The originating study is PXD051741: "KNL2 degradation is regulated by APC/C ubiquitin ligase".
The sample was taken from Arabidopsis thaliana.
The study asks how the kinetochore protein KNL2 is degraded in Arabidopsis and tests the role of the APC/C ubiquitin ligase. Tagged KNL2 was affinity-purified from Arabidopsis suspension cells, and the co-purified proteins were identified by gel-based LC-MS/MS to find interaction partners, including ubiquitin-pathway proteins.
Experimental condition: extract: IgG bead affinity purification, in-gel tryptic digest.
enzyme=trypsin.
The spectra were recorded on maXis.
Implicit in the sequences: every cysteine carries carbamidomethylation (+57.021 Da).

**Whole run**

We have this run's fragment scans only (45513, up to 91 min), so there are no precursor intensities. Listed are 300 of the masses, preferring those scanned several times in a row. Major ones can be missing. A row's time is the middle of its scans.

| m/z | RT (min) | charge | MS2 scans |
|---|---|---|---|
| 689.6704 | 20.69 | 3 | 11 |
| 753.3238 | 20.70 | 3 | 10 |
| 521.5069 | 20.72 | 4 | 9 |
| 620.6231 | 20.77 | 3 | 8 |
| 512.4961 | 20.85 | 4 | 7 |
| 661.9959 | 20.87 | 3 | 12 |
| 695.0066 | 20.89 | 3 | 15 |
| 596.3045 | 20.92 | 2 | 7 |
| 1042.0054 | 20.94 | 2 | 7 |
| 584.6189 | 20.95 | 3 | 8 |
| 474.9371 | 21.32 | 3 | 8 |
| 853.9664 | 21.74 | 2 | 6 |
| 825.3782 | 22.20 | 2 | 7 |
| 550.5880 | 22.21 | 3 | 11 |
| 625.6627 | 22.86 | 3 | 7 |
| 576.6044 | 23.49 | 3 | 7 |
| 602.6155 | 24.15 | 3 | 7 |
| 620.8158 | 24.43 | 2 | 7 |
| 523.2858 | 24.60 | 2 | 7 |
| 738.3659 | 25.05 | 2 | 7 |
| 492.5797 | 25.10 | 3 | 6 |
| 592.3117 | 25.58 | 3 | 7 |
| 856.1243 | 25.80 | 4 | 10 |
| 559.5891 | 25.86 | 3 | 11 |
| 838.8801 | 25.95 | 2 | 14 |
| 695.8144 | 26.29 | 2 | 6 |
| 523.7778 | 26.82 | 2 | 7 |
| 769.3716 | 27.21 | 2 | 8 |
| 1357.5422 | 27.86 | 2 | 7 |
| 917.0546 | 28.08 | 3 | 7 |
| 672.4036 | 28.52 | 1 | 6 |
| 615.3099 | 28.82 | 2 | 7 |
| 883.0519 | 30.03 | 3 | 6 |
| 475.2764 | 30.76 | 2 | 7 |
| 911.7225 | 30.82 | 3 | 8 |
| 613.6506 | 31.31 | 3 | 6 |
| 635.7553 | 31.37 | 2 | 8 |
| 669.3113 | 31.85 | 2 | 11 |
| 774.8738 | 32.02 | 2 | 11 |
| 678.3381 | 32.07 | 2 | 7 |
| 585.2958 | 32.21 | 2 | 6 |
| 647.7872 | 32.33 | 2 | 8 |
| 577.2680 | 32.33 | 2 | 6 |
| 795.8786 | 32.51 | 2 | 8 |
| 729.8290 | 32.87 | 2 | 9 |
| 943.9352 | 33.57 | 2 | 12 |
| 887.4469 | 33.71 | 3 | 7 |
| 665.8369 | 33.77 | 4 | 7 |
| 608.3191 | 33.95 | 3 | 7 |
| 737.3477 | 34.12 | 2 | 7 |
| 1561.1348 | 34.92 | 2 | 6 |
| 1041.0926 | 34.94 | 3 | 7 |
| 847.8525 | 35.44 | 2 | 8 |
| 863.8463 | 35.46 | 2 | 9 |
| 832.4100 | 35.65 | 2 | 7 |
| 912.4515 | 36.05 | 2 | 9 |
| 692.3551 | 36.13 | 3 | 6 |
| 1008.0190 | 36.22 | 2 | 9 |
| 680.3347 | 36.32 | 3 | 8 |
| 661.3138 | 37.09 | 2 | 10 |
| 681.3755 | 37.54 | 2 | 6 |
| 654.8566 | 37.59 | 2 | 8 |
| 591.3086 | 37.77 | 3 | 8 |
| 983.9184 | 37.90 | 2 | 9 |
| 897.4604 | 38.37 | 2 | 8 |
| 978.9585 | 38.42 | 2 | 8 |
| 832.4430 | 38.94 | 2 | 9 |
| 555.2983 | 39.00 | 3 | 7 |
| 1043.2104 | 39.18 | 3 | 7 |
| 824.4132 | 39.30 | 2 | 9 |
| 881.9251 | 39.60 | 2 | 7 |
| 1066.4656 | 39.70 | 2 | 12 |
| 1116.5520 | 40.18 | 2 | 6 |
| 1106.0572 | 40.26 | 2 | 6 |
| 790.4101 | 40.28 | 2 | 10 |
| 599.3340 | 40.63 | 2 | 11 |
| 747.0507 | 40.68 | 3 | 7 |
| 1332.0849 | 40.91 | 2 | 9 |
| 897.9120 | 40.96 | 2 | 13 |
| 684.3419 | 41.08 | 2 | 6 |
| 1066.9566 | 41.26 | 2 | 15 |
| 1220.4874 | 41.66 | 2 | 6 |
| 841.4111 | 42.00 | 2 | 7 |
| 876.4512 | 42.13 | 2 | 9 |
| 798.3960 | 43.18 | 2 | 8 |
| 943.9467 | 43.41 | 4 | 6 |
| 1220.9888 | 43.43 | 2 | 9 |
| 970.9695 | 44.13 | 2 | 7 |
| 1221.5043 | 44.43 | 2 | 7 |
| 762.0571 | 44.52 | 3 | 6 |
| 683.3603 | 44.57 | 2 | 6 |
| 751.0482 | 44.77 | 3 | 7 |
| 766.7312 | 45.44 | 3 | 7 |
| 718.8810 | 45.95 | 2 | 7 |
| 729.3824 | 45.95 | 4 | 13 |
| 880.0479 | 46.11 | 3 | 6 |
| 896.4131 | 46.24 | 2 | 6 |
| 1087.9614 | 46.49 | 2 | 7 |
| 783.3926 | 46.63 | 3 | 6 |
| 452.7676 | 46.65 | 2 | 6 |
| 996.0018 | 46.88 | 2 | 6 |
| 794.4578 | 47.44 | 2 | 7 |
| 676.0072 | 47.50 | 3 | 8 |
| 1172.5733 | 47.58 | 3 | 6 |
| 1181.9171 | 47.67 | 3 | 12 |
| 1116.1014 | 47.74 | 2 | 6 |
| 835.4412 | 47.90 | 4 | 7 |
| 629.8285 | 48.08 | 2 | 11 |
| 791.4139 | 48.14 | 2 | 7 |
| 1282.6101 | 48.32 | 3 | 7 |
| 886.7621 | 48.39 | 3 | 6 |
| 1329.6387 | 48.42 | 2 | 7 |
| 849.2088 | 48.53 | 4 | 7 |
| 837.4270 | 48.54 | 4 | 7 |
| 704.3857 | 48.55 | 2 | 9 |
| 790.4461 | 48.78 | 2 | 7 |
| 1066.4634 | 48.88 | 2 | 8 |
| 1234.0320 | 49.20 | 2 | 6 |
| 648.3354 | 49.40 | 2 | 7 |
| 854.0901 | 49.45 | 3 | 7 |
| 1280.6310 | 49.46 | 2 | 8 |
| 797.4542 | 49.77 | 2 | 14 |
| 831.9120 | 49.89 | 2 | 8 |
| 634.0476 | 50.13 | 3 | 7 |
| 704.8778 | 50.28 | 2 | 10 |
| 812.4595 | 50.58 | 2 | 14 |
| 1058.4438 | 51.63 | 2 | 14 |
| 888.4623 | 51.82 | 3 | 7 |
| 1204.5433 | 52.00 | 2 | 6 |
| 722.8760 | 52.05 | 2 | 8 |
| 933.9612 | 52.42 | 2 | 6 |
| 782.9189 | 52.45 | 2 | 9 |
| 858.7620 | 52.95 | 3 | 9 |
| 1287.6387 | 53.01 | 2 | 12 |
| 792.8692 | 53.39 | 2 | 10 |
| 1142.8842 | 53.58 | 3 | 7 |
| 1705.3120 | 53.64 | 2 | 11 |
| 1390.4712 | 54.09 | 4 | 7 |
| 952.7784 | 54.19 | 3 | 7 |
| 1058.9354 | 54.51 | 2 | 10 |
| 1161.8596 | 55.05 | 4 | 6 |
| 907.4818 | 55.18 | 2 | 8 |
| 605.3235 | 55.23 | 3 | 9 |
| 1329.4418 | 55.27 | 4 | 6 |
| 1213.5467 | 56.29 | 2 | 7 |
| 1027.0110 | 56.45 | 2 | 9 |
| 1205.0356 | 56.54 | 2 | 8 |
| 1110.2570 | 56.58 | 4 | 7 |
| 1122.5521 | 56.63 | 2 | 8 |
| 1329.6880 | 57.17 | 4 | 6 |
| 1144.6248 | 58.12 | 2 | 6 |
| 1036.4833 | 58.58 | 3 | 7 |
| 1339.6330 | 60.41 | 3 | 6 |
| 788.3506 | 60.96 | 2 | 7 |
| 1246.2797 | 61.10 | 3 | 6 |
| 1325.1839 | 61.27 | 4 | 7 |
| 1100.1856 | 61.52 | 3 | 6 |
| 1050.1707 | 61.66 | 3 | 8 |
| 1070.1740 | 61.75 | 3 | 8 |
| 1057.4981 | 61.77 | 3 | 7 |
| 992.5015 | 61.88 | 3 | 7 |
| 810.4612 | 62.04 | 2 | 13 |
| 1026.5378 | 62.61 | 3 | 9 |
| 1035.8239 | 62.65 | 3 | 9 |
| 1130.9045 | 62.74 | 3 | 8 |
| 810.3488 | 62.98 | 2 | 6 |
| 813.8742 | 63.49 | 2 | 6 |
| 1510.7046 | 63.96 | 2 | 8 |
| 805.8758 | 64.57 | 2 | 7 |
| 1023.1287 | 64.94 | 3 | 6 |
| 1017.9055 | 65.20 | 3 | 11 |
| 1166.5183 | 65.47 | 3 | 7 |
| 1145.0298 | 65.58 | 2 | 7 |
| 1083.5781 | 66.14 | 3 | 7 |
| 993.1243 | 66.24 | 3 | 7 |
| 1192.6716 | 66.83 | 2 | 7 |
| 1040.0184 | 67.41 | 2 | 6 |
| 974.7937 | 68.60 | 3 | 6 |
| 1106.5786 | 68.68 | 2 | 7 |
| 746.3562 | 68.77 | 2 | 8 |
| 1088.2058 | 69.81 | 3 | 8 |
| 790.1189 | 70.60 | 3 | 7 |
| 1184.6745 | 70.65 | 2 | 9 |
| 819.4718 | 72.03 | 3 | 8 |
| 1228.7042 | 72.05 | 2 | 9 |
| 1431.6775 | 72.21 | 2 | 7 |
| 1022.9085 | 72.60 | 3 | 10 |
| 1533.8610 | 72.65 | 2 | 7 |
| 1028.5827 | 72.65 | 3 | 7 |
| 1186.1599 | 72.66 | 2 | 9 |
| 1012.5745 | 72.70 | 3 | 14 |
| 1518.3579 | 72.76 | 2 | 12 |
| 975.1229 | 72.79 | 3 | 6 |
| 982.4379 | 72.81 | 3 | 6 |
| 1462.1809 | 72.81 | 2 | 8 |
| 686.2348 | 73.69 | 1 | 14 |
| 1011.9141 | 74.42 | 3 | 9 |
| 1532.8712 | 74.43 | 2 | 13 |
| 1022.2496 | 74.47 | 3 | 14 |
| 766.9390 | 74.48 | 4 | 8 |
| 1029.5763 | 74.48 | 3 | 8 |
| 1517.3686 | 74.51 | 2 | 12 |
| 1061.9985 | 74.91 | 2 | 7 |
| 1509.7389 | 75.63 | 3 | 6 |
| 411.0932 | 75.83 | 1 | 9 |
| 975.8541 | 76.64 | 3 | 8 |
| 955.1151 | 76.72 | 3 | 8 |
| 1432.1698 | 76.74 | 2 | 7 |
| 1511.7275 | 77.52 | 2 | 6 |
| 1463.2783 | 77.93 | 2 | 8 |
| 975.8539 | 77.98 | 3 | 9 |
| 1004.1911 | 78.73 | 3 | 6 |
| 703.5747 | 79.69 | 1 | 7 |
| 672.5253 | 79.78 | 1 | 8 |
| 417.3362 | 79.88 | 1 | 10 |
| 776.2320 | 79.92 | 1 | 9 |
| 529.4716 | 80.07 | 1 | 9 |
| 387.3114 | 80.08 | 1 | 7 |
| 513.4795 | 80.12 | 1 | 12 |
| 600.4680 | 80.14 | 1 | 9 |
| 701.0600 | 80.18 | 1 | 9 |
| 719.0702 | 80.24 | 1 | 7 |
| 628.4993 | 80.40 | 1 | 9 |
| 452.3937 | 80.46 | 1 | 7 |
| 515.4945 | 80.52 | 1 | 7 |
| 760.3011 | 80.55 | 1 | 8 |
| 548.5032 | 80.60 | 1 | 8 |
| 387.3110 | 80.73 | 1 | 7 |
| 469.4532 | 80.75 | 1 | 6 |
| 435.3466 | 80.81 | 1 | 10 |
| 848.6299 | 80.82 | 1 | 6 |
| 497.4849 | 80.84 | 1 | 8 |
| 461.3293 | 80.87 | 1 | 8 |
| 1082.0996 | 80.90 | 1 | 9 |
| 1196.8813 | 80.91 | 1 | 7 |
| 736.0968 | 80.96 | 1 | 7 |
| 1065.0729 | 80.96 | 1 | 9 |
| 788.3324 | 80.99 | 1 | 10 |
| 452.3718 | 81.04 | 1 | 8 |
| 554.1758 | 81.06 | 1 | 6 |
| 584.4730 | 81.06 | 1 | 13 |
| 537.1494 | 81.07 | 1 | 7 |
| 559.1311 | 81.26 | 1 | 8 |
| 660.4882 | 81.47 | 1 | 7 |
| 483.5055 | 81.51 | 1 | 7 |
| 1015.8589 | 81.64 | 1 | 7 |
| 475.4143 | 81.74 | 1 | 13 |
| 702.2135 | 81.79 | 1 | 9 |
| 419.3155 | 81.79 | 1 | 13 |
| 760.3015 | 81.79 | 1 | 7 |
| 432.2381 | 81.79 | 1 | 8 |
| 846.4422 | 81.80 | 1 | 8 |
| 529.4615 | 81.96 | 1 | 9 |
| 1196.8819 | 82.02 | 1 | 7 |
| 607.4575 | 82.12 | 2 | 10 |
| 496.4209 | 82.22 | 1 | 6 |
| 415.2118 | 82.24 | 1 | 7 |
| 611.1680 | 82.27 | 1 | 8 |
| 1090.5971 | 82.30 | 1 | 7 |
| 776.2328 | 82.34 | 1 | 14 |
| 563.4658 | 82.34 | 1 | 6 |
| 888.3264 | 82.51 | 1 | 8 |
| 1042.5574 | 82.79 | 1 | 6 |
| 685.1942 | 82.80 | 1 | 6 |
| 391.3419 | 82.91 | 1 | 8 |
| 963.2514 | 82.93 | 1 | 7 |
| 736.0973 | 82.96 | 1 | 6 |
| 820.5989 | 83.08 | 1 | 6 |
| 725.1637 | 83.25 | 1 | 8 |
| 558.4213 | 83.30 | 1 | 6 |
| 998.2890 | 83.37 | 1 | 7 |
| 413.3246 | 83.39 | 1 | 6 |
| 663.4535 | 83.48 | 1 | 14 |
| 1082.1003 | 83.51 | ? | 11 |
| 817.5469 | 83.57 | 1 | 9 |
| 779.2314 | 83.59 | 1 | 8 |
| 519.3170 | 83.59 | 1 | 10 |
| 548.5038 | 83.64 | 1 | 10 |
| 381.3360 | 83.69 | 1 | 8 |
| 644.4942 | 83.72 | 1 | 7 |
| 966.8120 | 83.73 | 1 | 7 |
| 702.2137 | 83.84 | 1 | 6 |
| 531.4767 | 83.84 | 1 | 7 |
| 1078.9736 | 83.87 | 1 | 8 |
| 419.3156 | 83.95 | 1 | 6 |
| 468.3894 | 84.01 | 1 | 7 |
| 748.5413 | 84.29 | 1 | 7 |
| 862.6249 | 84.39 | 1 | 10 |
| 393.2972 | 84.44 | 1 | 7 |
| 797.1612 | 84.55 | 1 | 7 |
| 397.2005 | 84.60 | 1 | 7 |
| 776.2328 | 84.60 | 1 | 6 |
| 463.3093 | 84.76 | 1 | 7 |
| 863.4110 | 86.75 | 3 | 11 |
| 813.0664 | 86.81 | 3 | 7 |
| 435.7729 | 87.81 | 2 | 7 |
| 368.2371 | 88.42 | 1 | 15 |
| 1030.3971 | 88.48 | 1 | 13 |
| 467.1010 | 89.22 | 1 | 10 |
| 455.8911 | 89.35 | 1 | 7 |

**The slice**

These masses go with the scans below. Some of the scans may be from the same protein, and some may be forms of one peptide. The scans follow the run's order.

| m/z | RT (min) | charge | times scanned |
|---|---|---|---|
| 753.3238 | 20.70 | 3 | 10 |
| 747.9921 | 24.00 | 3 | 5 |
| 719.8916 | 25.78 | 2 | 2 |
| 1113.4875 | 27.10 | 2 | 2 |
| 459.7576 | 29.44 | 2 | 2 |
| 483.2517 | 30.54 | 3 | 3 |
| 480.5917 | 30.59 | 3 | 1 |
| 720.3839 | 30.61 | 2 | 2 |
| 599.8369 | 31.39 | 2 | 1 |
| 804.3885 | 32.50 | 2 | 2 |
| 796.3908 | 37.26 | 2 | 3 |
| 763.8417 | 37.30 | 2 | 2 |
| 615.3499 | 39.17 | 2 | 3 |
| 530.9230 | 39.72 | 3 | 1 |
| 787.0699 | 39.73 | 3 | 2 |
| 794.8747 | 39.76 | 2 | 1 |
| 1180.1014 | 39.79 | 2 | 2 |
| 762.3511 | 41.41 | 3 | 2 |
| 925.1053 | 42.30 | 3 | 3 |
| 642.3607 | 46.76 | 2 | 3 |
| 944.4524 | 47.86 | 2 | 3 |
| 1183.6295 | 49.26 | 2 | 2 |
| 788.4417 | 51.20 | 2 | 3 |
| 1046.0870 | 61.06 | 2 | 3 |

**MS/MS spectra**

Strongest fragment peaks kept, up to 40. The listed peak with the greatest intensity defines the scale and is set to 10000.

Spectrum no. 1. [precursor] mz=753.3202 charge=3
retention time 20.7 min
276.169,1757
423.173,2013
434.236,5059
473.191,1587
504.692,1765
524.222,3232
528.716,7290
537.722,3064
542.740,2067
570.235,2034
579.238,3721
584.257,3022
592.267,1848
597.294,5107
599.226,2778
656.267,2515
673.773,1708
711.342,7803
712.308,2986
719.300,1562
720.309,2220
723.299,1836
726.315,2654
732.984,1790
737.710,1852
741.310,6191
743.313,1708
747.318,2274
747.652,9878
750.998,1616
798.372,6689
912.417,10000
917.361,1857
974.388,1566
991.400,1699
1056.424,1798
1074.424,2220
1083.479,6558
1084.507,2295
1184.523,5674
Best candidate: ANM(+15.99)HELGM(+15.99)GTTGNNSNYGTTR
ID confidence: confident, 99%
Protein: Amidase domain-containing protein (C24_LOCUS26581, A0A5S9YH71)
Peak annotations: 276.169 is y2+; 434.236 is y4+; 597.294 is y5+; 711.342 is y6+; 798.372 is y7+; 912.417 is y8+; 1083.479 is y10+; 1184.523 is y11+; 599.226 is b5+; 712.308 is b6+; 1074.424 is b10+; 537.722 is b10++; 673.773 is b13++; 584.257 is y11-NH3++; 1056.424 is b10-H2O+; 528.716 is b10-H2O++; 579.238 is b11-H2O++; 747.318 is parent-H2O+++; 747.652 is parent-NH3+++

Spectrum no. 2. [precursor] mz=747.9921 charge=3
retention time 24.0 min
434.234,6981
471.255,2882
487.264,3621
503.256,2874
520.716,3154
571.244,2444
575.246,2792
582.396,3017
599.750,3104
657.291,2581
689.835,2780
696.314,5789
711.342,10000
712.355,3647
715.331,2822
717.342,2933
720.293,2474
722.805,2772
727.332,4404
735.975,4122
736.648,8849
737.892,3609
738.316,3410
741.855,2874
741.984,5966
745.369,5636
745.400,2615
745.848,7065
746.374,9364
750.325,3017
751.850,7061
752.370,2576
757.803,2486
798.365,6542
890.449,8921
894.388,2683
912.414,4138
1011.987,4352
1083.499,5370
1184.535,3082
Against scan 1, the neutral mass is about 15.98 Da lighter. Shared peaks include that scan's y4+, y6+, y7+, y8+, y10+ and y11+. Moved by the same mass: scan 1's b6+ to 696.314.
Best candidate: ANMHELGM(+15.99)GTTGNNSNYGTTR
ID confidence: probable, 85%
Not ruled out: something unlisted, unlikely, 15%
Protein: Amidase domain-containing protein (C24_LOCUS26581, A0A5S9YH71)
Peak annotations: 434.234 is y4+; 711.342 is y6+; 798.365 is y7+; 912.414 is y8+; 1083.499 is y10+; 1184.535 is y11+; 696.314 is b6+; 722.805 is b14++; 520.716 is b10-H2O++; 571.244 is b11-H2O++; 599.750 is b12-H2O++; 757.803 is b15-NH3++; 741.984 is parent-H2O+++

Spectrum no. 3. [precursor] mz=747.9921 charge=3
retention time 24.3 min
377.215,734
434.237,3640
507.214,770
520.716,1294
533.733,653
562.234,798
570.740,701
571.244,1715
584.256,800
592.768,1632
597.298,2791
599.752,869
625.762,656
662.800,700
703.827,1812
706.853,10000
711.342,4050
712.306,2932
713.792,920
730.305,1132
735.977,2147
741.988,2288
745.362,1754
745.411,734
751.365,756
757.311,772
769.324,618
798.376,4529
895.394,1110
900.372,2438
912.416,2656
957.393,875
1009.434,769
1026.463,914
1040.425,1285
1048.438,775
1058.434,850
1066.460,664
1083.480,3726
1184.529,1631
The same precursor as scan 2 and at about the same time. A modification may sit on another residue here, which would move the fragments between the two sites. Recurring here: that scan's y4+, y6+, y7+, y8+, y10+ and y11+.
Best candidate: ANM(+15.99)HELGMGTTGNNSNYGTTR
ID confidence: confident, 98%
Protein: Amidase domain-containing protein (C24_LOCUS26581, A0A5S9YH71)
Peak annotations: 377.215 is y3+; 434.237 is y4+; 597.298 is y5+; 711.342 is y6+; 798.376 is y7+; 912.416 is y8+; 1026.463 is y9+; 1083.480 is y10+; 1184.529 is y11+; 592.768 is y11++; 712.306 is b6+; 769.324 is b7+; 900.372 is b8+; 957.393 is b9+; 1058.434 is b10+; 895.394 is y8-NH3+; 1009.434 is y9-NH3+; 1066.460 is y10-NH3+; 533.733 is y10-NH3++; 584.256 is y11-NH3++; 662.800 is y13-H2O++; 1040.425 is b10-H2O+; 520.716 is b10-H2O++; 571.244 is b11-H2O++; 599.752 is b12-H2O++; 713.792 is b14-H2O++; 757.311 is b15-H2O++; 741.988 is parent-H2O+++

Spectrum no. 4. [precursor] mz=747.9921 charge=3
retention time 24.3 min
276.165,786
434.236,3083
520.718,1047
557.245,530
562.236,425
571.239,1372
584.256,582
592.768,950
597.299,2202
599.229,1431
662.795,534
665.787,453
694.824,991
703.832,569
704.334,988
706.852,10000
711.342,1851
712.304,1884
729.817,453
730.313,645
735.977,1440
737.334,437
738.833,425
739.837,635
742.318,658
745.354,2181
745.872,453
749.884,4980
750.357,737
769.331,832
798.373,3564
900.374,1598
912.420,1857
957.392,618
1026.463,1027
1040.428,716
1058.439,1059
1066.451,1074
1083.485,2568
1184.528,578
Same precursor as scan 2 and at about the same time. A modification may sit on another residue here, which would move the fragments between the two sites. Shared peaks include that scan's y4+, y6+, y7+, y8+, y10+ and y11+.
Best candidate: ANM(+15.99)HELGMGTTGNNSNYGTTR
ID confidence: confident, 99%
Protein: Amidase domain-containing protein (C24_LOCUS26581, A0A5S9YH71)
Peak annotations: 276.165 is y2+; 434.236 is y4+; 597.299 is y5+; 711.342 is y6+; 798.373 is y7+; 912.420 is y8+; 1026.463 is y9+; 1083.485 is y10+; 1184.528 is y11+; 592.768 is y11++; 737.334 is y14++; 599.229 is b5+; 712.304 is b6+; 769.331 is b7+; 900.374 is b8+; 957.392 is b9+; 1058.439 is b10+; 665.787 is b13++; 1066.451 is y10-NH3+; 584.256 is y11-NH3++; 662.795 is y13-H2O++; 1040.428 is b10-H2O+; 520.718 is b10-H2O++; 571.239 is b11-H2O++; 742.318 is parent-NH3+++

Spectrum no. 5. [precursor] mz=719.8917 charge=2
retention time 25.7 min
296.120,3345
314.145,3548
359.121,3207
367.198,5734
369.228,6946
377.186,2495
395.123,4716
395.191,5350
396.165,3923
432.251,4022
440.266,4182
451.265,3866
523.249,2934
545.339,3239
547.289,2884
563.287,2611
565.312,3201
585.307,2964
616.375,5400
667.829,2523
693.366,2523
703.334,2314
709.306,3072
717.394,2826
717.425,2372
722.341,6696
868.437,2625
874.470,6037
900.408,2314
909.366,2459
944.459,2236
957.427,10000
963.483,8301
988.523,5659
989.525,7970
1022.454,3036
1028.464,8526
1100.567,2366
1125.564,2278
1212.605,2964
Best candidate: LLSHNGSNAIGSLR
ID confidence: confident, 99%
Protein: Amidase domain-containing protein (C24_LOCUS26581, A0A5S9YH71)
Peak annotations: 432.251 is y4+; 545.339 is y5+; 616.375 is y6+; 874.470 is y9+; 988.523 is y10+; 1125.564 is y11+; 563.287 is y11++; 1212.605 is y12+; 451.265 is b4+; 565.312 is b5+; 547.289 is b5-H2O+; 989.525 is b10-H2O+

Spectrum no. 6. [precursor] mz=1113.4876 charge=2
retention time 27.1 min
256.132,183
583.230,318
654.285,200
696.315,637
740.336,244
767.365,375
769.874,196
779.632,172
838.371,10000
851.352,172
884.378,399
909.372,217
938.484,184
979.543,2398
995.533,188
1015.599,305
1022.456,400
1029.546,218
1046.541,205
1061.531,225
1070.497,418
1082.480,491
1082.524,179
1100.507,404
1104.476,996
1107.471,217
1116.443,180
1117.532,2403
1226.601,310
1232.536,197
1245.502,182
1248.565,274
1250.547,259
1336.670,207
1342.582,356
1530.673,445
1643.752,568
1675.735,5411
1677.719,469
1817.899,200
Compared with scan 4, this peptide measures about 15.99 Da lighter. Shifted by that mass: that scan's b5+ to 583.230, b6+ to 696.315, b8+ to 884.378.
Best candidate: ANMHELGMGTTGNNSNYGTTR
ID confidence: possible, 60%
Not ruled out: something unlisted, possible, 40%
Protein: Amidase domain-containing protein (C24_LOCUS26581, A0A5S9YH71), if the peptide is right
Peak annotations: 1530.673 is y15+; 1643.752 is y16+; 583.230 is b5+; 696.315 is b6+; 884.378 is b8+; 1104.476 is parent-H2O++

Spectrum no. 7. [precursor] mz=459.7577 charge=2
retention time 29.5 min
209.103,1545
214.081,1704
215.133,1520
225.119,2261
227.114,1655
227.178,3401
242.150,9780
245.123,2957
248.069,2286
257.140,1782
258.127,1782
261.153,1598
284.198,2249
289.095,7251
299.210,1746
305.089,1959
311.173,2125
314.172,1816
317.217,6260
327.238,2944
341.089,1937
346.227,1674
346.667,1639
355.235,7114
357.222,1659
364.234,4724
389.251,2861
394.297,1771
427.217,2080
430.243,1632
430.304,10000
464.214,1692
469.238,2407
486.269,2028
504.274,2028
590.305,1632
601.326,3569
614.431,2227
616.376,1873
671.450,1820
Best candidate: SCGAILLGK
ID confidence: confident, 98%
Protein: Amidase domain-containing protein (C24_LOCUS26581, A0A5S9YH71)
Peak annotations: 317.217 is y3+; 430.304 is y4+; 614.431 is y6+; 671.450 is y7+; 248.069 is b2+; 305.089 is b3+; 299.210 is y3-H2O+; 242.150 is GAI internal; 284.198 is LLG internal; 289.095 is CGA internal; 355.235 is GAIL internal

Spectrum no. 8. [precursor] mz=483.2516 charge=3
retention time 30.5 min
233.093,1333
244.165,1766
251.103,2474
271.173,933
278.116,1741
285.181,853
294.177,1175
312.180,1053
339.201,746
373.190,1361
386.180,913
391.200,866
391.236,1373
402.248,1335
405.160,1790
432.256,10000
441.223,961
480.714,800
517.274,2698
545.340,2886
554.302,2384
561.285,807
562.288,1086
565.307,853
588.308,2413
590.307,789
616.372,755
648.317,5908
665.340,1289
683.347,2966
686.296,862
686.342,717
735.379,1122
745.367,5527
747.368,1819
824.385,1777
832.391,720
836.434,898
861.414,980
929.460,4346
Best candidate: YNLKPSPPCFPK
ID confidence: confident, 99%
Protein: Amidase domain-containing protein (C24_LOCUS26581, A0A5S9YH71)
Peak annotations: 244.165 is y2+; 391.236 is y3+; 648.317 is y5+; 745.367 is y6+; 373.190 is y6++; 832.391 is y7+; 929.460 is y8+; 278.116 is b2+; 391.200 is b3+; 686.342 is b6-NH3+; 405.160 is PCF internal; 686.296 is PSPPCF internal

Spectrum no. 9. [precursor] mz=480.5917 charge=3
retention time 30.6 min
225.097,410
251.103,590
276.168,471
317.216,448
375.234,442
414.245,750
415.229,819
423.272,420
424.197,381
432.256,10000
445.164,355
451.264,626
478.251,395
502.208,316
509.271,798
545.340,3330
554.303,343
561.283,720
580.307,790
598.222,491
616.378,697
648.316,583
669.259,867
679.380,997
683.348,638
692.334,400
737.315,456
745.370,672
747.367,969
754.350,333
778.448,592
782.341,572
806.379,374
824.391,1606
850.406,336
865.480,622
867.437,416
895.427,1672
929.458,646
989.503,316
Relative to scan 5, this peptide measures about 0.98 Da heavier. Shared peaks include that scan's b4+, y4+, y5+ and y6+. Moved by the same mass: scan 5's y10+ to 989.503.
Best candidate: LLSHN(+0.98)GSNAIGSLR
ID confidence: likely, 75%
Not ruled out: LLSHNGSN(+0.98)AIGSLR, unlikely, 10%; something unlisted, unlikely, 15%
Protein: Amidase domain-containing protein (C24_LOCUS26581, A0A5S9YH71)
Peak annotations, taking the likeliest candidate: 375.234 is y3+; 432.256 is y4+; 545.340 is y5+; 616.378 is y6+; 989.503 is y10+; 451.264 is b4+; 824.391 is b8+; 895.427 is b9+; 414.245 is y4-H2O+; 415.229 is y4-NH3+; 692.334 is b7-H2O+; 806.379 is b8-H2O+; 423.272 is a4+; 867.437 is a9+; 225.097 is SH internal

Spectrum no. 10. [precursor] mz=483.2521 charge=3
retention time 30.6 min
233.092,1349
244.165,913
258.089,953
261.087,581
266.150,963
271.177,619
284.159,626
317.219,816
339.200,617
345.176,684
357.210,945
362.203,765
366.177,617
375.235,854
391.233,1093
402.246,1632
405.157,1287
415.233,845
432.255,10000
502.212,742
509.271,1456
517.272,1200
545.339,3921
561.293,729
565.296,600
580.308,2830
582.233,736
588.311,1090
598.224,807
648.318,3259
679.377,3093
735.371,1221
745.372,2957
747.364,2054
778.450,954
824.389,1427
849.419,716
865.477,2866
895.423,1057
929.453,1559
The same precursor as scan 8 and at about the same time. Shared peaks include scan 8's y2+, y3+, y5+, y6+ and y8+.
Best candidate: YNLKPSPPCFPK
ID confidence: probable, 90%
Protein: Amidase domain-containing protein (C24_LOCUS26581, A0A5S9YH71)
Peak annotations: 244.165 is y2+; 391.233 is y3+; 648.318 is y5+; 745.372 is y6+; 929.453 is y8+; 261.087 is b2-NH3+

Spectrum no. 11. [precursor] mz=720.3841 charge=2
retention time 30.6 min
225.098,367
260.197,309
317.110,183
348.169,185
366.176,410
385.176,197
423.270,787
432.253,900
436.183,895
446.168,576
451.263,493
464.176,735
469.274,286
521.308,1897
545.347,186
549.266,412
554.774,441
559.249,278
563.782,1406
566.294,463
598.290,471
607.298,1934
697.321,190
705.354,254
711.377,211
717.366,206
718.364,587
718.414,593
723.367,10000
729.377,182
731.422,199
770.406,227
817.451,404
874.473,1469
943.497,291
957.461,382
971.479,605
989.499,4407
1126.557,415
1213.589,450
Compared with scan 5, this peptide measures about 0.98 Da heavier. Shared peaks include scan 5's b4+, y4+ and y9+. Shifted by that mass, divided by the ion's charge: scan 5's b5+ to 566.294, y10+ to 989.499, y11+ to 1126.557, y11++ to 563.782, y12+ to 1213.589.
Best candidate: LLSHN(+0.98)GSNAIGSLR
ID confidence: confident, 99%
Protein: Amidase domain-containing protein (C24_LOCUS26581, A0A5S9YH71)
Peak annotations: 432.253 is y4+; 817.451 is y8+; 874.473 is y9+; 989.499 is y10+; 1126.557 is y11+; 563.782 is y11++; 1213.589 is y12+; 607.298 is y12++; 451.263 is b4+; 566.294 is b5+; 971.479 is y10-H2O+; 554.774 is y11-H2O++; 598.290 is y12-H2O++; 549.266 is b5-NH3+; 423.270 is a4+; 711.377 is parent-H2O++; 225.098 is SH internal

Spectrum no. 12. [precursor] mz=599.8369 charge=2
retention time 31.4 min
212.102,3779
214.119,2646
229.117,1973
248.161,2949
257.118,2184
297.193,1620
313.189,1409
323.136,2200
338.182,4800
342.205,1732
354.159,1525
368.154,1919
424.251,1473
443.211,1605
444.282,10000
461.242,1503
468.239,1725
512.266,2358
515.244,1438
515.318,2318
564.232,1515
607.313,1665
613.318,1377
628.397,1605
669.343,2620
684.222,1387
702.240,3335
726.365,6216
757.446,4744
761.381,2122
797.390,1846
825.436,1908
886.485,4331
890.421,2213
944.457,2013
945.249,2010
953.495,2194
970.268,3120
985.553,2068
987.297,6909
Best candidate: AAAVEELAPVTK
ID confidence: confident, 99%
Protein: Amidase domain-containing protein (C24_LOCUS26581, A0A5S9YH71)
Peak annotations: 248.161 is y2+; 444.282 is y4+; 515.318 is y5+; 628.397 is y6+; 757.446 is y7+; 886.485 is y8+; 985.553 is y9+; 214.119 is b3+; 313.189 is b4+; 443.211 is EELA internal

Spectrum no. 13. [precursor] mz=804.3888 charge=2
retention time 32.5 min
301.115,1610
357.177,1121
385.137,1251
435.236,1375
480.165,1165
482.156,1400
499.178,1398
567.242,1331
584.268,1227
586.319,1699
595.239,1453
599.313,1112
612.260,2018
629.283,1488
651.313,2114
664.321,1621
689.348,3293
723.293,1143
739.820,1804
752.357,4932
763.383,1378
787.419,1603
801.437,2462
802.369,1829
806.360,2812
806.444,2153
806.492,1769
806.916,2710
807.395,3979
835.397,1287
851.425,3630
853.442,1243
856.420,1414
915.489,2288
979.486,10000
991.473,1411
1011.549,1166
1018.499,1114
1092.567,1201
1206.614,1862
Best candidate: NGETNIQVTTDLM(+15.99)R
ID confidence: confident, 99%
Protein: Amidase domain-containing protein (C24_LOCUS26581, A0A5S9YH71)
Peak annotations: 435.236 is y3+; 651.313 is y5+; 752.357 is y6+; 851.425 is y7+; 979.486 is y8+; 1092.567 is y9+; 1206.614 is y10+; 301.115 is b3+; 629.283 is b6+; 856.420 is b8+; 915.489 is y8-CH4SO+; 385.137 is b4-NH3+; 499.178 is b5-NH3+; 612.260 is b6-NH3+

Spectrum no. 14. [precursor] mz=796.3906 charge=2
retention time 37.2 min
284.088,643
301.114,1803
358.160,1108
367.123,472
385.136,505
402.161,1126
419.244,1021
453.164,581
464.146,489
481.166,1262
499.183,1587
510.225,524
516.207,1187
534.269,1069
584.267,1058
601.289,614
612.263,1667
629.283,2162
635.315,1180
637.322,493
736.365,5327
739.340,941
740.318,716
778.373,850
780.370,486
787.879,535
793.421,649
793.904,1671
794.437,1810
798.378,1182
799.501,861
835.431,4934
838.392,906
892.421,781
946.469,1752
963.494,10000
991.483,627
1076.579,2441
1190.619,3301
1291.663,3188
Compared with scan 13, this peptide measures about 16.00 Da lighter. Recurring here: that scan's b3+ and b6+. Shifted by that mass: that scan's y3+ to 419.244, y5+ to 635.315, y6+ to 736.365, y7+ to 835.431, y8+ to 963.494.
Best candidate: NGETNIQVTTDLMR
ID confidence: confident, 99%
Protein: Amidase domain-containing protein (C24_LOCUS26581, A0A5S9YH71)
Peak annotations: 419.244 is y3+; 534.269 is y4+; 635.315 is y5+; 736.365 is y6+; 835.431 is y7+; 963.494 is y8+; 1076.579 is y9+; 1190.619 is y10+; 1291.663 is y11+; 301.114 is b3+; 402.161 is b4+; 516.207 is b5+; 629.283 is b6+; 946.469 is y8-NH3+; 637.322 is y11-H2O++; 284.088 is b3-NH3+; 385.136 is b4-NH3+; 499.183 is b5-NH3+; 612.263 is b6-NH3+; 739.340 is b7-H2O+; 740.318 is b7-NH3+; 838.392 is b8-H2O+; 601.289 is a6+; 787.879 is parent-NH3++

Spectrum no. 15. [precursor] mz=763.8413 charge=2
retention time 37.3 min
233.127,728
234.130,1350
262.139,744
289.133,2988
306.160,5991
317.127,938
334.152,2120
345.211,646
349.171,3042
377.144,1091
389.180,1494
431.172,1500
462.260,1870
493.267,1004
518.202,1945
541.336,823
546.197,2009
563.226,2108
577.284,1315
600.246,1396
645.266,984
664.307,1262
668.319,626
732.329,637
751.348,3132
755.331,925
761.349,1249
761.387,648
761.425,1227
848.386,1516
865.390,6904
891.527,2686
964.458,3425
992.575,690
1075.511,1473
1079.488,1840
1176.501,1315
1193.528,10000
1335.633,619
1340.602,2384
Best candidate: WFNDVNSSDISDK
ID confidence: confident, 99%
Protein: Amidase domain-containing protein (C24_LOCUS26581, A0A5S9YH71)
Peak annotations: 262.139 is y2+; 349.171 is y3+; 462.260 is y4+; 577.284 is y5+; 751.348 is y7+; 865.390 is y8+; 964.458 is y9+; 1079.488 is y10+; 1193.528 is y11+; 1340.602 is y12+; 334.152 is b2+; 563.226 is b4+; 1176.501 is y11-NH3+; 431.172 is b3-NH3+; 546.197 is b4-NH3+; 645.266 is b5-NH3+; 306.160 is a2+; 755.331 is parent-NH3++; 377.144 is FND internal

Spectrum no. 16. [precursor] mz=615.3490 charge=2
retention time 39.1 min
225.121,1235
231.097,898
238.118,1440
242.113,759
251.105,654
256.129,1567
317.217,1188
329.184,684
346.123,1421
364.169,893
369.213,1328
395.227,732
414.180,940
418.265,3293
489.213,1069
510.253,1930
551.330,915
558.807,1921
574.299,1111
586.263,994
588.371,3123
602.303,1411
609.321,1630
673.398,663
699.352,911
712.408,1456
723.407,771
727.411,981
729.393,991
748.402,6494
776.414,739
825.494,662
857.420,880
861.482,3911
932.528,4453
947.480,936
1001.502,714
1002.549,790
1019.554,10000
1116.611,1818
Best candidate: IPSALCGITGLK
ID confidence: confident, 99%
Protein: Amidase domain-containing protein (C24_LOCUS26581, A0A5S9YH71)
Peak annotations: 317.217 is y3+; 418.265 is y4+; 588.371 is y6+; 748.402 is y7+; 861.482 is y8+; 932.528 is y9+; 1019.554 is y10+; 1116.611 is y11+; 558.807 is y11++; 369.213 is b4+; 699.352 is b7+; 238.118 is PSA-H2O internal; 256.129 is PSA internal; 329.184 is GITG internal; 586.263 is PSALCG internal

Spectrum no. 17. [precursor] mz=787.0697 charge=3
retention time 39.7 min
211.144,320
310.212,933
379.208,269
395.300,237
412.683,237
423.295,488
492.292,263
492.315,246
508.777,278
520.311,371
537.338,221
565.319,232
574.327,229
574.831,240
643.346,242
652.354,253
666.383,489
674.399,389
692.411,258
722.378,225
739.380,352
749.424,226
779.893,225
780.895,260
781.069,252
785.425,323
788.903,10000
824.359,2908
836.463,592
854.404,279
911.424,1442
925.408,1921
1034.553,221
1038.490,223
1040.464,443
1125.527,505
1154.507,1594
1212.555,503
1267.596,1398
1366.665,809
Best candidate: AAHVISIGSPTLSSLTPYCEAGK
ID confidence: confident, 99%
Protein: Amidase domain-containing protein (C24_LOCUS26581, A0A5S9YH71)
Peak annotations: 824.359 is y7+; 412.683 is y7++; 925.408 is y8+; 1038.490 is y9+; 1125.527 is y10+; 1212.555 is y11+; 379.208 is b4+; 492.292 is b5+; 692.411 is b7+; 749.424 is b8+; 836.463 is b9+; 1034.553 is b11+; 574.327 is b12++; 674.399 is b7-H2O+; 508.777 is b11-H2O++; 565.319 is b12-H2O++; 652.354 is b14-H2O++; 781.069 is parent-H2O+++; 574.831 is b12++ isotope

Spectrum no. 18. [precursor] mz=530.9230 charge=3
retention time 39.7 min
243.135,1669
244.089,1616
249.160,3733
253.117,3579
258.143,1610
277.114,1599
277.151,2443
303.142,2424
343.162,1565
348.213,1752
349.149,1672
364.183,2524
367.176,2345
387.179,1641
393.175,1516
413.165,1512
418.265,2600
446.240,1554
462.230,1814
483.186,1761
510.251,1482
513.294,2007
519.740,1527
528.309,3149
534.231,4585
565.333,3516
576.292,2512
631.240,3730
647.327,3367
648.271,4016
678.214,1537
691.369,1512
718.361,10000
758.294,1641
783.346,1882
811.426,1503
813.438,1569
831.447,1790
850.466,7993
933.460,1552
Best candidate: SFSASDYIAAQCLR at M+2
ID confidence: probable, 85%
Not ruled out: something unlisted, unlikely, 15%
Protein: Amidase domain-containing protein (C24_LOCUS26581, A0A5S9YH71)
Peak annotations: 576.292 is y4+; 647.327 is y5+; 718.361 is y6+; 831.447 is y7+; 393.175 is b4+; 758.294 is b7+

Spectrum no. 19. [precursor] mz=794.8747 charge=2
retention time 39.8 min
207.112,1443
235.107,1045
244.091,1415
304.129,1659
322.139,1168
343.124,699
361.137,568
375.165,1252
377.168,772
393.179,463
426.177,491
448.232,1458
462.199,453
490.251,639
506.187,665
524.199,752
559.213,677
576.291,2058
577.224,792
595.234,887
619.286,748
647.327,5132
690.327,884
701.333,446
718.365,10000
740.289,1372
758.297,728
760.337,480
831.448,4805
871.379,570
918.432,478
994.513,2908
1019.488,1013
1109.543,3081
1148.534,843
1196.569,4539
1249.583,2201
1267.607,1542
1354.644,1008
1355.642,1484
Best candidate: SFSASDYIAAQCLR
ID confidence: confident, 99%
Protein: Amidase domain-containing protein (C24_LOCUS26581, A0A5S9YH71)
Peak annotations: 448.232 is y3+; 576.291 is y4+; 647.327 is y5+; 718.365 is y6+; 831.448 is y7+; 994.513 is y8+; 1109.543 is y9+; 1196.569 is y10+; 1267.607 is y11+; 1354.644 is y12+; 235.107 is b2+; 322.139 is b3+; 393.179 is b4+; 595.234 is b6+; 758.297 is b7+; 871.379 is b8+; 701.333 is y6-NH3+; 304.129 is b3-H2O+; 375.165 is b4-H2O+; 462.199 is b5-H2O+; 577.224 is b6-H2O+; 740.289 is b7-H2O+; 207.112 is a2+; 361.137 is SASD internal; 1355.642 is y12+ isotope

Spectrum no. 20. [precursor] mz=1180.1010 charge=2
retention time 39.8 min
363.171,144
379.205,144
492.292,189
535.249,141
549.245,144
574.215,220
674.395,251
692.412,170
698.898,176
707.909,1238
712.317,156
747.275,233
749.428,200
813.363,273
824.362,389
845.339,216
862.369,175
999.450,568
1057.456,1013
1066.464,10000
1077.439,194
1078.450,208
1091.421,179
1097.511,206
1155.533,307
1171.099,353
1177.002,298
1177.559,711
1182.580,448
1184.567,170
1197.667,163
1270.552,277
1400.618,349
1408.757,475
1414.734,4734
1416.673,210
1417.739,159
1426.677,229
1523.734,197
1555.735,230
Same neutral mass as scan 17, at another charge and at about the same time. Shared peaks include that scan's b4+, b5+, b7+, b8+ and y7+.
Best candidate: AAHVISIGSPTLSSLTPYCEAGK
ID confidence: probable, 90%
Protein: Amidase domain-containing protein (C24_LOCUS26581, A0A5S9YH71)
Peak annotations: 824.362 is y7+; 1426.677 is y13+; 1523.734 is y14+; 379.205 is b4+; 492.292 is b5+; 692.412 is b7+; 749.428 is b8+; 674.395 is b7-H2O+; 1171.099 is parent-H2O++

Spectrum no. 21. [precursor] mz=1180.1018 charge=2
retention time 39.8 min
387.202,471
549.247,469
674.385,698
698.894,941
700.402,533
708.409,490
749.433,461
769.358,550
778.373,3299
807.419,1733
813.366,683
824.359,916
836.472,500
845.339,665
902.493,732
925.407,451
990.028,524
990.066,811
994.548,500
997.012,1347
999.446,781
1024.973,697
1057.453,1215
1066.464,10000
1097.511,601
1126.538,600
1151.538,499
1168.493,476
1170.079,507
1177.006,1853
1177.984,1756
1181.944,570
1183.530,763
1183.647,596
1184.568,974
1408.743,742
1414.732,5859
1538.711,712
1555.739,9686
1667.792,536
Same neutral mass as scan 17, at another charge and at about the same time. The peaks in common include scan 17's b8+, y7+ and y8+.
Best candidate: AAHVISIGSPTLSSLTPYCEAGK
ID confidence: possible, 60%
Not ruled out: something unlisted, possible, 40%
Protein: Amidase domain-containing protein (C24_LOCUS26581, A0A5S9YH71), if the peptide is right
Peak annotations: 824.359 is y7+; 925.407 is y8+; 1667.792 is y16+; 749.433 is b8+

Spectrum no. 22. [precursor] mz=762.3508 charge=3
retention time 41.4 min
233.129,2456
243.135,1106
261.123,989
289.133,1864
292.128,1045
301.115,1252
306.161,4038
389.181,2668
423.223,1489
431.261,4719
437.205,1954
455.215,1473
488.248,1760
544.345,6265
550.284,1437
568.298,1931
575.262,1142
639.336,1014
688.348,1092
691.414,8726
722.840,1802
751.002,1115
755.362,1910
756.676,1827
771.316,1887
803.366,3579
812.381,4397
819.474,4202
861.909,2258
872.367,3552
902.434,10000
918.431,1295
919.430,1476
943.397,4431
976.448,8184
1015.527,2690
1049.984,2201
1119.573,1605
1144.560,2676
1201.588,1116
Best candidate: WFNDVNSSDISDKCEDILK
ID confidence: probable, 90%
Protein: Amidase domain-containing protein (C24_LOCUS26581, A0A5S9YH71)
Peak annotations: 755.362 is y13++; 812.381 is y14++; 861.909 is y15++; 919.430 is y16++; 976.448 is y17++; 1049.984 is y18++; 306.161 is a2+; 756.676 is parent-NH3+++

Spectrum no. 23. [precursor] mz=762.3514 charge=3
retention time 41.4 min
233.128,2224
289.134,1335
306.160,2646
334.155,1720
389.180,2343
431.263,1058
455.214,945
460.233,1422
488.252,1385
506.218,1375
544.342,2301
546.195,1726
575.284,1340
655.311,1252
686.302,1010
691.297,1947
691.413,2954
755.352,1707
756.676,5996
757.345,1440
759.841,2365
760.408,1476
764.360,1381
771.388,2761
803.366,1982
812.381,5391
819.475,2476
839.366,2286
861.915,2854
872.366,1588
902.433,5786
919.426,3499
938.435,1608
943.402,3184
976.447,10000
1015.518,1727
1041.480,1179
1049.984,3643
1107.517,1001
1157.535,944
Same precursor as scan 22 and at about the same time. The peaks in common include that scan's y13++, y14++, y15++, y16++, y17++ and y18++.
Best candidate: WFNDVNSSDISDKCEDILK
ID confidence: probable, 90%
Protein: Amidase domain-containing protein (C24_LOCUS26581, A0A5S9YH71)
Peak annotations: 755.352 is y13++; 812.381 is y14++; 861.915 is y15++; 919.426 is y16++; 976.447 is y17++; 1049.984 is y18++; 334.155 is b2+; 546.195 is b4-NH3+; 306.160 is a2+; 756.676 is parent-NH3+++; 289.134 is KC internal

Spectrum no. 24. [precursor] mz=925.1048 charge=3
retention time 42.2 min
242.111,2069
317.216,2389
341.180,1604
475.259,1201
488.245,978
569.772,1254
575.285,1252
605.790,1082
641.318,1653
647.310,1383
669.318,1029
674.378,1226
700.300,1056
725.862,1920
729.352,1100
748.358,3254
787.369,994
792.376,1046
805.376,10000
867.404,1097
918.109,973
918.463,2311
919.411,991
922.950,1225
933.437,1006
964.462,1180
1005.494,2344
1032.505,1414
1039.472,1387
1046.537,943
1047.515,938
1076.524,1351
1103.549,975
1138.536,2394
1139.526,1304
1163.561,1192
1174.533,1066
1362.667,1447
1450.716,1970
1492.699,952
Best candidate: YTGGSSSGSAAIVAAGLCSASLGTDGGGSVR
ID confidence: probable, 90%
Protein: Amidase domain-containing protein (C24_LOCUS26581, A0A5S9YH71)
Peak annotations: 475.259 is y5+; 647.310 is y7+; 748.358 is y8+; 805.376 is y9+; 918.463 is y10+; 1005.494 is y11+; 1076.524 is y12+; 1163.561 is y13+; 1039.472 is b12+; 1138.536 is b13+; 1450.716 is b17+; 787.369 is y9-H2O+

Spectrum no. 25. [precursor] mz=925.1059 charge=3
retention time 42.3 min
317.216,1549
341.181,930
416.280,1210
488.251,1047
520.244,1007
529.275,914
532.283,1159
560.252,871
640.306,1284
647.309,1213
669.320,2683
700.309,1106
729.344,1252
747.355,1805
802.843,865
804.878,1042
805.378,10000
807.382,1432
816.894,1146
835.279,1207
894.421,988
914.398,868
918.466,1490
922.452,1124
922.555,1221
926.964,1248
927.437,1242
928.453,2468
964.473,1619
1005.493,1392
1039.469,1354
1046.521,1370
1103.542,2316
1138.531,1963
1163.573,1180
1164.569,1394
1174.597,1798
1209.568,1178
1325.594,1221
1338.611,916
The same precursor as scan 24 and at about the same time. The peaks in common include that scan's b12+, b13+, y7+, y9+, y10+, y11+ and y13+.
Best candidate: YTGGSSSGSAAIVAAGLCSASLGTDGGGSVR
ID confidence: probable, 90%
Protein: Amidase domain-containing protein (C24_LOCUS26581, A0A5S9YH71)
Peak annotations: 532.283 is y6+; 647.309 is y7+; 805.378 is y9+; 918.466 is y10+; 1005.493 is y11+; 1163.573 is y13+; 747.355 is y16++; 1039.469 is b12+; 1138.531 is b13+; 1209.568 is b14+; 1164.569 is y13+ isotope

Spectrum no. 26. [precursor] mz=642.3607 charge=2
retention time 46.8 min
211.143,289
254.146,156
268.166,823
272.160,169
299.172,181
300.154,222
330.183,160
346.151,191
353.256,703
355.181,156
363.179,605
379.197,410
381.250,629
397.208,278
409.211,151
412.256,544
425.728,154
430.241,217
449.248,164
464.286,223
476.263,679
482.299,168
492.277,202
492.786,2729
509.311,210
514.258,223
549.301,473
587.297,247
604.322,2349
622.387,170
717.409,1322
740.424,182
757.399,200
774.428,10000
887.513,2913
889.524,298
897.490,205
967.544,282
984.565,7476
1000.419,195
Best candidate: EGLPIGLQIMGR
ID confidence: confident, 99%
Protein: Amidase domain-containing protein (C24_LOCUS26581, A0A5S9YH71)
Peak annotations: 363.179 is y3+; 476.263 is y4+; 604.322 is y5+; 717.409 is y6+; 774.428 is y7+; 887.513 is y8+; 984.565 is y9+; 492.786 is y9++; 300.154 is b3+; 397.208 is b4+; 346.151 is y3-NH3+; 587.297 is y5-NH3+; 757.399 is y7-NH3+; 967.544 is y9-NH3+; 379.197 is b4-H2O+; 492.277 is b5-H2O+; 549.301 is b6-H2O+; 272.160 is a3+; 211.143 is LP internal; 268.166 is GLP internal; 299.172 is GLQ internal; 381.250 is GLPI internal; 412.256 is IGLQ internal; 509.311 is PIGLQ internal; 622.387 is PIGLQI internal

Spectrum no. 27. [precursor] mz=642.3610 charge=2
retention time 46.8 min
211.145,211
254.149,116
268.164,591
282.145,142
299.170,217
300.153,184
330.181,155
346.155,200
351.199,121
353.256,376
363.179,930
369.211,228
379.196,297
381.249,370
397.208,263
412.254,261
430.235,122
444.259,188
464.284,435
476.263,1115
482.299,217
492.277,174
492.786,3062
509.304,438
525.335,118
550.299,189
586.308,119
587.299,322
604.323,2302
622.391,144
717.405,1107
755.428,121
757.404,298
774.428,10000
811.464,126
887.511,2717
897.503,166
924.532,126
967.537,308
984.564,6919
Same precursor as scan 26 and at about the same time. Shared peaks include that scan's y3+, y4+, y5+, y6+, y7+, y8+, y9+ and y9++.
Best candidate: EGLPIGLQIMGR
ID confidence: confident, 99%
Protein: Amidase domain-containing protein (C24_LOCUS26581, A0A5S9YH71)
Peak annotations: 363.179 is y3+; 476.263 is y4+; 604.323 is y5+; 717.405 is y6+; 774.428 is y7+; 887.511 is y8+; 444.259 is y8++; 984.564 is y9+; 492.786 is y9++; 300.153 is b3+; 397.208 is b4+; 346.155 is y3-NH3+; 587.299 is y5-NH3+; 757.404 is y7-NH3+; 967.537 is y9-NH3+; 282.145 is b3-H2O+; 379.196 is b4-H2O+; 492.277 is b5-H2O+; 369.211 is a4+; 211.145 is LP internal; 268.164 is GLP internal; 299.170 is GLQ internal; 381.249 is GLPI internal; 412.254 is IGLQ internal; 509.304 is PIGLQ internal; 622.391 is PIGLQI internal

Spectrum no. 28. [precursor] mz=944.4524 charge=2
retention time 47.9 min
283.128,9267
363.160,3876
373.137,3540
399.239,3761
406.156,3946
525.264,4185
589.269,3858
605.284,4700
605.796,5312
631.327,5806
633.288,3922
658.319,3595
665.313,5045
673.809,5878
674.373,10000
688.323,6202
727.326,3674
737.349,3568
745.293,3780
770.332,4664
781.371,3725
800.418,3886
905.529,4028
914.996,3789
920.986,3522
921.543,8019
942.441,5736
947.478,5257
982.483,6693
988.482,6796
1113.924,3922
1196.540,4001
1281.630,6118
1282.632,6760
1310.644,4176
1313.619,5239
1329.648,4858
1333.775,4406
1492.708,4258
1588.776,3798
Best candidate: no confident match

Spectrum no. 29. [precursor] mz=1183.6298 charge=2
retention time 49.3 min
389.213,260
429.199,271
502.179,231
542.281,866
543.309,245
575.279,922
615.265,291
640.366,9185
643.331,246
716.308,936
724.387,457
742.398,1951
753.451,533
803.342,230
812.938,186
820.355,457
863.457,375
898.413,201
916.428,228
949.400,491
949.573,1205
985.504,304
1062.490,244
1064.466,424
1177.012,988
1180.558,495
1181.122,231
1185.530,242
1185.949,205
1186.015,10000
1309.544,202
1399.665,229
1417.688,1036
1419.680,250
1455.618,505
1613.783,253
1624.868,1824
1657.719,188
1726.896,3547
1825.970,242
Best candidate: DVDVIVTPTTGM(+15.99)TAPVIPPDALK
ID confidence: probable, 90%
Protein: Amidase domain-containing protein (C24_LOCUS26581, A0A5S9YH71)
Peak annotations: 543.309 is y5+; 640.366 is y6+; 753.451 is y7+; 949.573 is y9+; 1624.868 is y16+; 812.938 is y16++; 863.457 is y17++; 429.199 is b4+; 542.281 is b5+; 742.398 is b7+; 1417.688 is b14+; 1726.896 is b17+; 724.387 is b7-H2O+; 1399.665 is b14-H2O+

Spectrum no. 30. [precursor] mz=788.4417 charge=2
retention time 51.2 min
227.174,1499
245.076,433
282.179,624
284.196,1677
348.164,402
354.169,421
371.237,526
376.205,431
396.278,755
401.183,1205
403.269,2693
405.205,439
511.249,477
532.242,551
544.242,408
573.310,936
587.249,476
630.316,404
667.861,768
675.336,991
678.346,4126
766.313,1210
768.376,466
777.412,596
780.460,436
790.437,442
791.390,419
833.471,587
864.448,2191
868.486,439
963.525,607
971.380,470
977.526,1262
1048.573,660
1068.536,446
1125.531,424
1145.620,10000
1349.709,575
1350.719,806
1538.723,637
Best candidate: LLGFPAISVPVGYDK
ID confidence: confident, 99%
Protein: Amidase domain-containing protein (C24_LOCUS26581, A0A5S9YH71)
Peak annotations: 678.346 is y6+; 777.412 is y7+; 864.448 is y8+; 977.526 is y9+; 1048.573 is y10+; 1145.620 is y11+; 573.310 is y11++; 1349.709 is y13+; 227.174 is b2+; 284.196 is b3+; 282.179 is PAI internal; 532.242 is PVGYD internal; 1350.719 is y13+ isotope

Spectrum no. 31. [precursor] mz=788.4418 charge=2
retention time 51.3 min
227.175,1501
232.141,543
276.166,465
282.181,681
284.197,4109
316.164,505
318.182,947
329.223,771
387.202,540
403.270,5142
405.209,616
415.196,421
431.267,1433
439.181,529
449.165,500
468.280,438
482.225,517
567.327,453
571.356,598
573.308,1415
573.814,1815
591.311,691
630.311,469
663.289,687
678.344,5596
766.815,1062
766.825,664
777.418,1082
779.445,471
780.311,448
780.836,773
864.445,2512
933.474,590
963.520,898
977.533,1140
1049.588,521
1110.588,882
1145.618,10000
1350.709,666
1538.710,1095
Same precursor as scan 30 and at about the same time. The peaks in common include scan 30's b2+, b3+, y6+, y7+, y8+, y9+, y11+ and y11++.
Best candidate: LLGFPAISVPVGYDK
ID confidence: confident, 99%
Protein: Amidase domain-containing protein (C24_LOCUS26581, A0A5S9YH71)
Peak annotations: 482.225 is y4+; 678.344 is y6+; 777.418 is y7+; 864.445 is y8+; 977.533 is y9+; 1145.618 is y11+; 573.308 is y11++; 227.175 is b2+; 284.197 is b3+; 431.267 is b4+; 403.270 is a4+; 779.445 is parent-H2O++; 282.181 is PAI internal; 316.164 is FPA internal; 318.182 is LGF internal; 468.280 is PAISV internal; 573.814 is y11++ isotope

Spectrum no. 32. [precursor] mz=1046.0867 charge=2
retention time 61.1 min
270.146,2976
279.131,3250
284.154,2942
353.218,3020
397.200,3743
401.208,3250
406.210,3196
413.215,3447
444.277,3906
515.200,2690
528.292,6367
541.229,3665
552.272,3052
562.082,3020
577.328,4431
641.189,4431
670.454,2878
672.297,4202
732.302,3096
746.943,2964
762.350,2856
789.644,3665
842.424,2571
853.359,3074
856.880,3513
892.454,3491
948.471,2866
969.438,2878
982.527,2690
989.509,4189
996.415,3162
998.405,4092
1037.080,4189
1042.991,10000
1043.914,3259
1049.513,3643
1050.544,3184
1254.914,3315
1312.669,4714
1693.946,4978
Best candidate: QVGIFYEEALSALIISPLK
ID confidence: possible, 60%
Not ruled out: something unlisted, possible, 40%
Protein: Vacuolar-sorting protein BRO1 (BRO1, F4HXZ1), if the peptide is right
Peak annotations: 444.277 is y4+; 670.454 is y6+; 1693.946 is y15+; 528.292 is b5-NH3+; 1037.080 is parent-H2O++

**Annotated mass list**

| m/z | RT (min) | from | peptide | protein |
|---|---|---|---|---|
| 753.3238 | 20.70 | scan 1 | ANM(+15.99)HELGM(+15.99)GTTGNNSNYGTTR | Amidase domain-containing protein (A0A5S9YH71) |
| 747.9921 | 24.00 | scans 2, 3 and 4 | ANM(+15.99)HELGMGTTGNNSNYGTTR | Amidase domain-containing protein (A0A5S9YH71) |
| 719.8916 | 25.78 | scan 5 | LLSHNGSNAIGSLR | Amidase domain-containing protein (A0A5S9YH71) |
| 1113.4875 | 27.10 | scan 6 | ANMHELGMGTTGNNSNYGTTR (uncertain) | Amidase domain-containing protein (A0A5S9YH71), if the peptide is right |
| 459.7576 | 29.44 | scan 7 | SCGAILLGK | Amidase domain-containing protein (A0A5S9YH71) |
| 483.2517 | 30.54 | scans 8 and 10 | YNLKPSPPCFPK | Amidase domain-containing protein (A0A5S9YH71) |
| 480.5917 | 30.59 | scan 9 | LLSHN(+0.98)GSNAIGSLR (site uncertain) | Amidase domain-containing protein (A0A5S9YH71) |
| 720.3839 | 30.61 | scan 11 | LLSHN(+0.98)GSNAIGSLR | Amidase domain-containing protein (A0A5S9YH71) |
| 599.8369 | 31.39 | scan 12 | AAAVEELAPVTK | Amidase domain-containing protein (A0A5S9YH71) |
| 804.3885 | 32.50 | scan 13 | NGETNIQVTTDLM(+15.99)R | Amidase domain-containing protein (A0A5S9YH71) |
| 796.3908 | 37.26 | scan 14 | NGETNIQVTTDLMR | Amidase domain-containing protein (A0A5S9YH71) |
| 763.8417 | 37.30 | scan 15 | WFNDVNSSDISDK | Amidase domain-containing protein (A0A5S9YH71) |
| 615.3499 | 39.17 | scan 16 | IPSALCGITGLK | Amidase domain-containing protein (A0A5S9YH71) |
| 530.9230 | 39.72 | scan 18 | SFSASDYIAAQCLR at M+2 | Amidase domain-containing protein (A0A5S9YH71) |
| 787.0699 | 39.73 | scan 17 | AAHVISIGSPTLSSLTPYCEAGK | Amidase domain-containing protein (A0A5S9YH71) |
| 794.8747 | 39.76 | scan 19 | SFSASDYIAAQCLR | Amidase domain-containing protein (A0A5S9YH71) |
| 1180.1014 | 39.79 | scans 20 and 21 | AAHVISIGSPTLSSLTPYCEAGK | Amidase domain-containing protein (A0A5S9YH71) |
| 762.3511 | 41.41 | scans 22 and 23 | WFNDVNSSDISDKCEDILK | Amidase domain-containing protein (A0A5S9YH71) |
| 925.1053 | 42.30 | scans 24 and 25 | YTGGSSSGSAAIVAAGLCSASLGTDGGGSVR | Amidase domain-containing protein (A0A5S9YH71) |
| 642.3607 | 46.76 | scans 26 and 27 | EGLPIGLQIMGR | Amidase domain-containing protein (A0A5S9YH71) |
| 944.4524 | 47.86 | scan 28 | unassigned | - |
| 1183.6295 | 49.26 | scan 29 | DVDVIVTPTTGM(+15.99)TAPVIPPDALK | Amidase domain-containing protein (A0A5S9YH71) |
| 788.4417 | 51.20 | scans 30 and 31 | LLGFPAISVPVGYDK | Amidase domain-containing protein (A0A5S9YH71) |
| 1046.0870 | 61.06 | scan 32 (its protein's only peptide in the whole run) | QVGIFYEEALSALIISPLK (uncertain) | BRO1, if the peptide is right (rests on one peptide) |

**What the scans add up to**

- Scans 1, 2, 3, 4, 5, 7, 8, 9, 10, 11, 12, 13, 14, 15, 16, 17, 18, 19, 20, 22, 23, 24, 25, 26, 27, 29, 30 and 31: 15 peptides of Amidase domain-containing protein (C24_LOCUS26581, A0A5S9YH71). These scans cover residues 283-312, 320-362, 409-434, 441-459, 482-504, 521-534, 547-583, 590-616 and 627-638 of its 650 residues. Scans 6 and 21 may belong here too.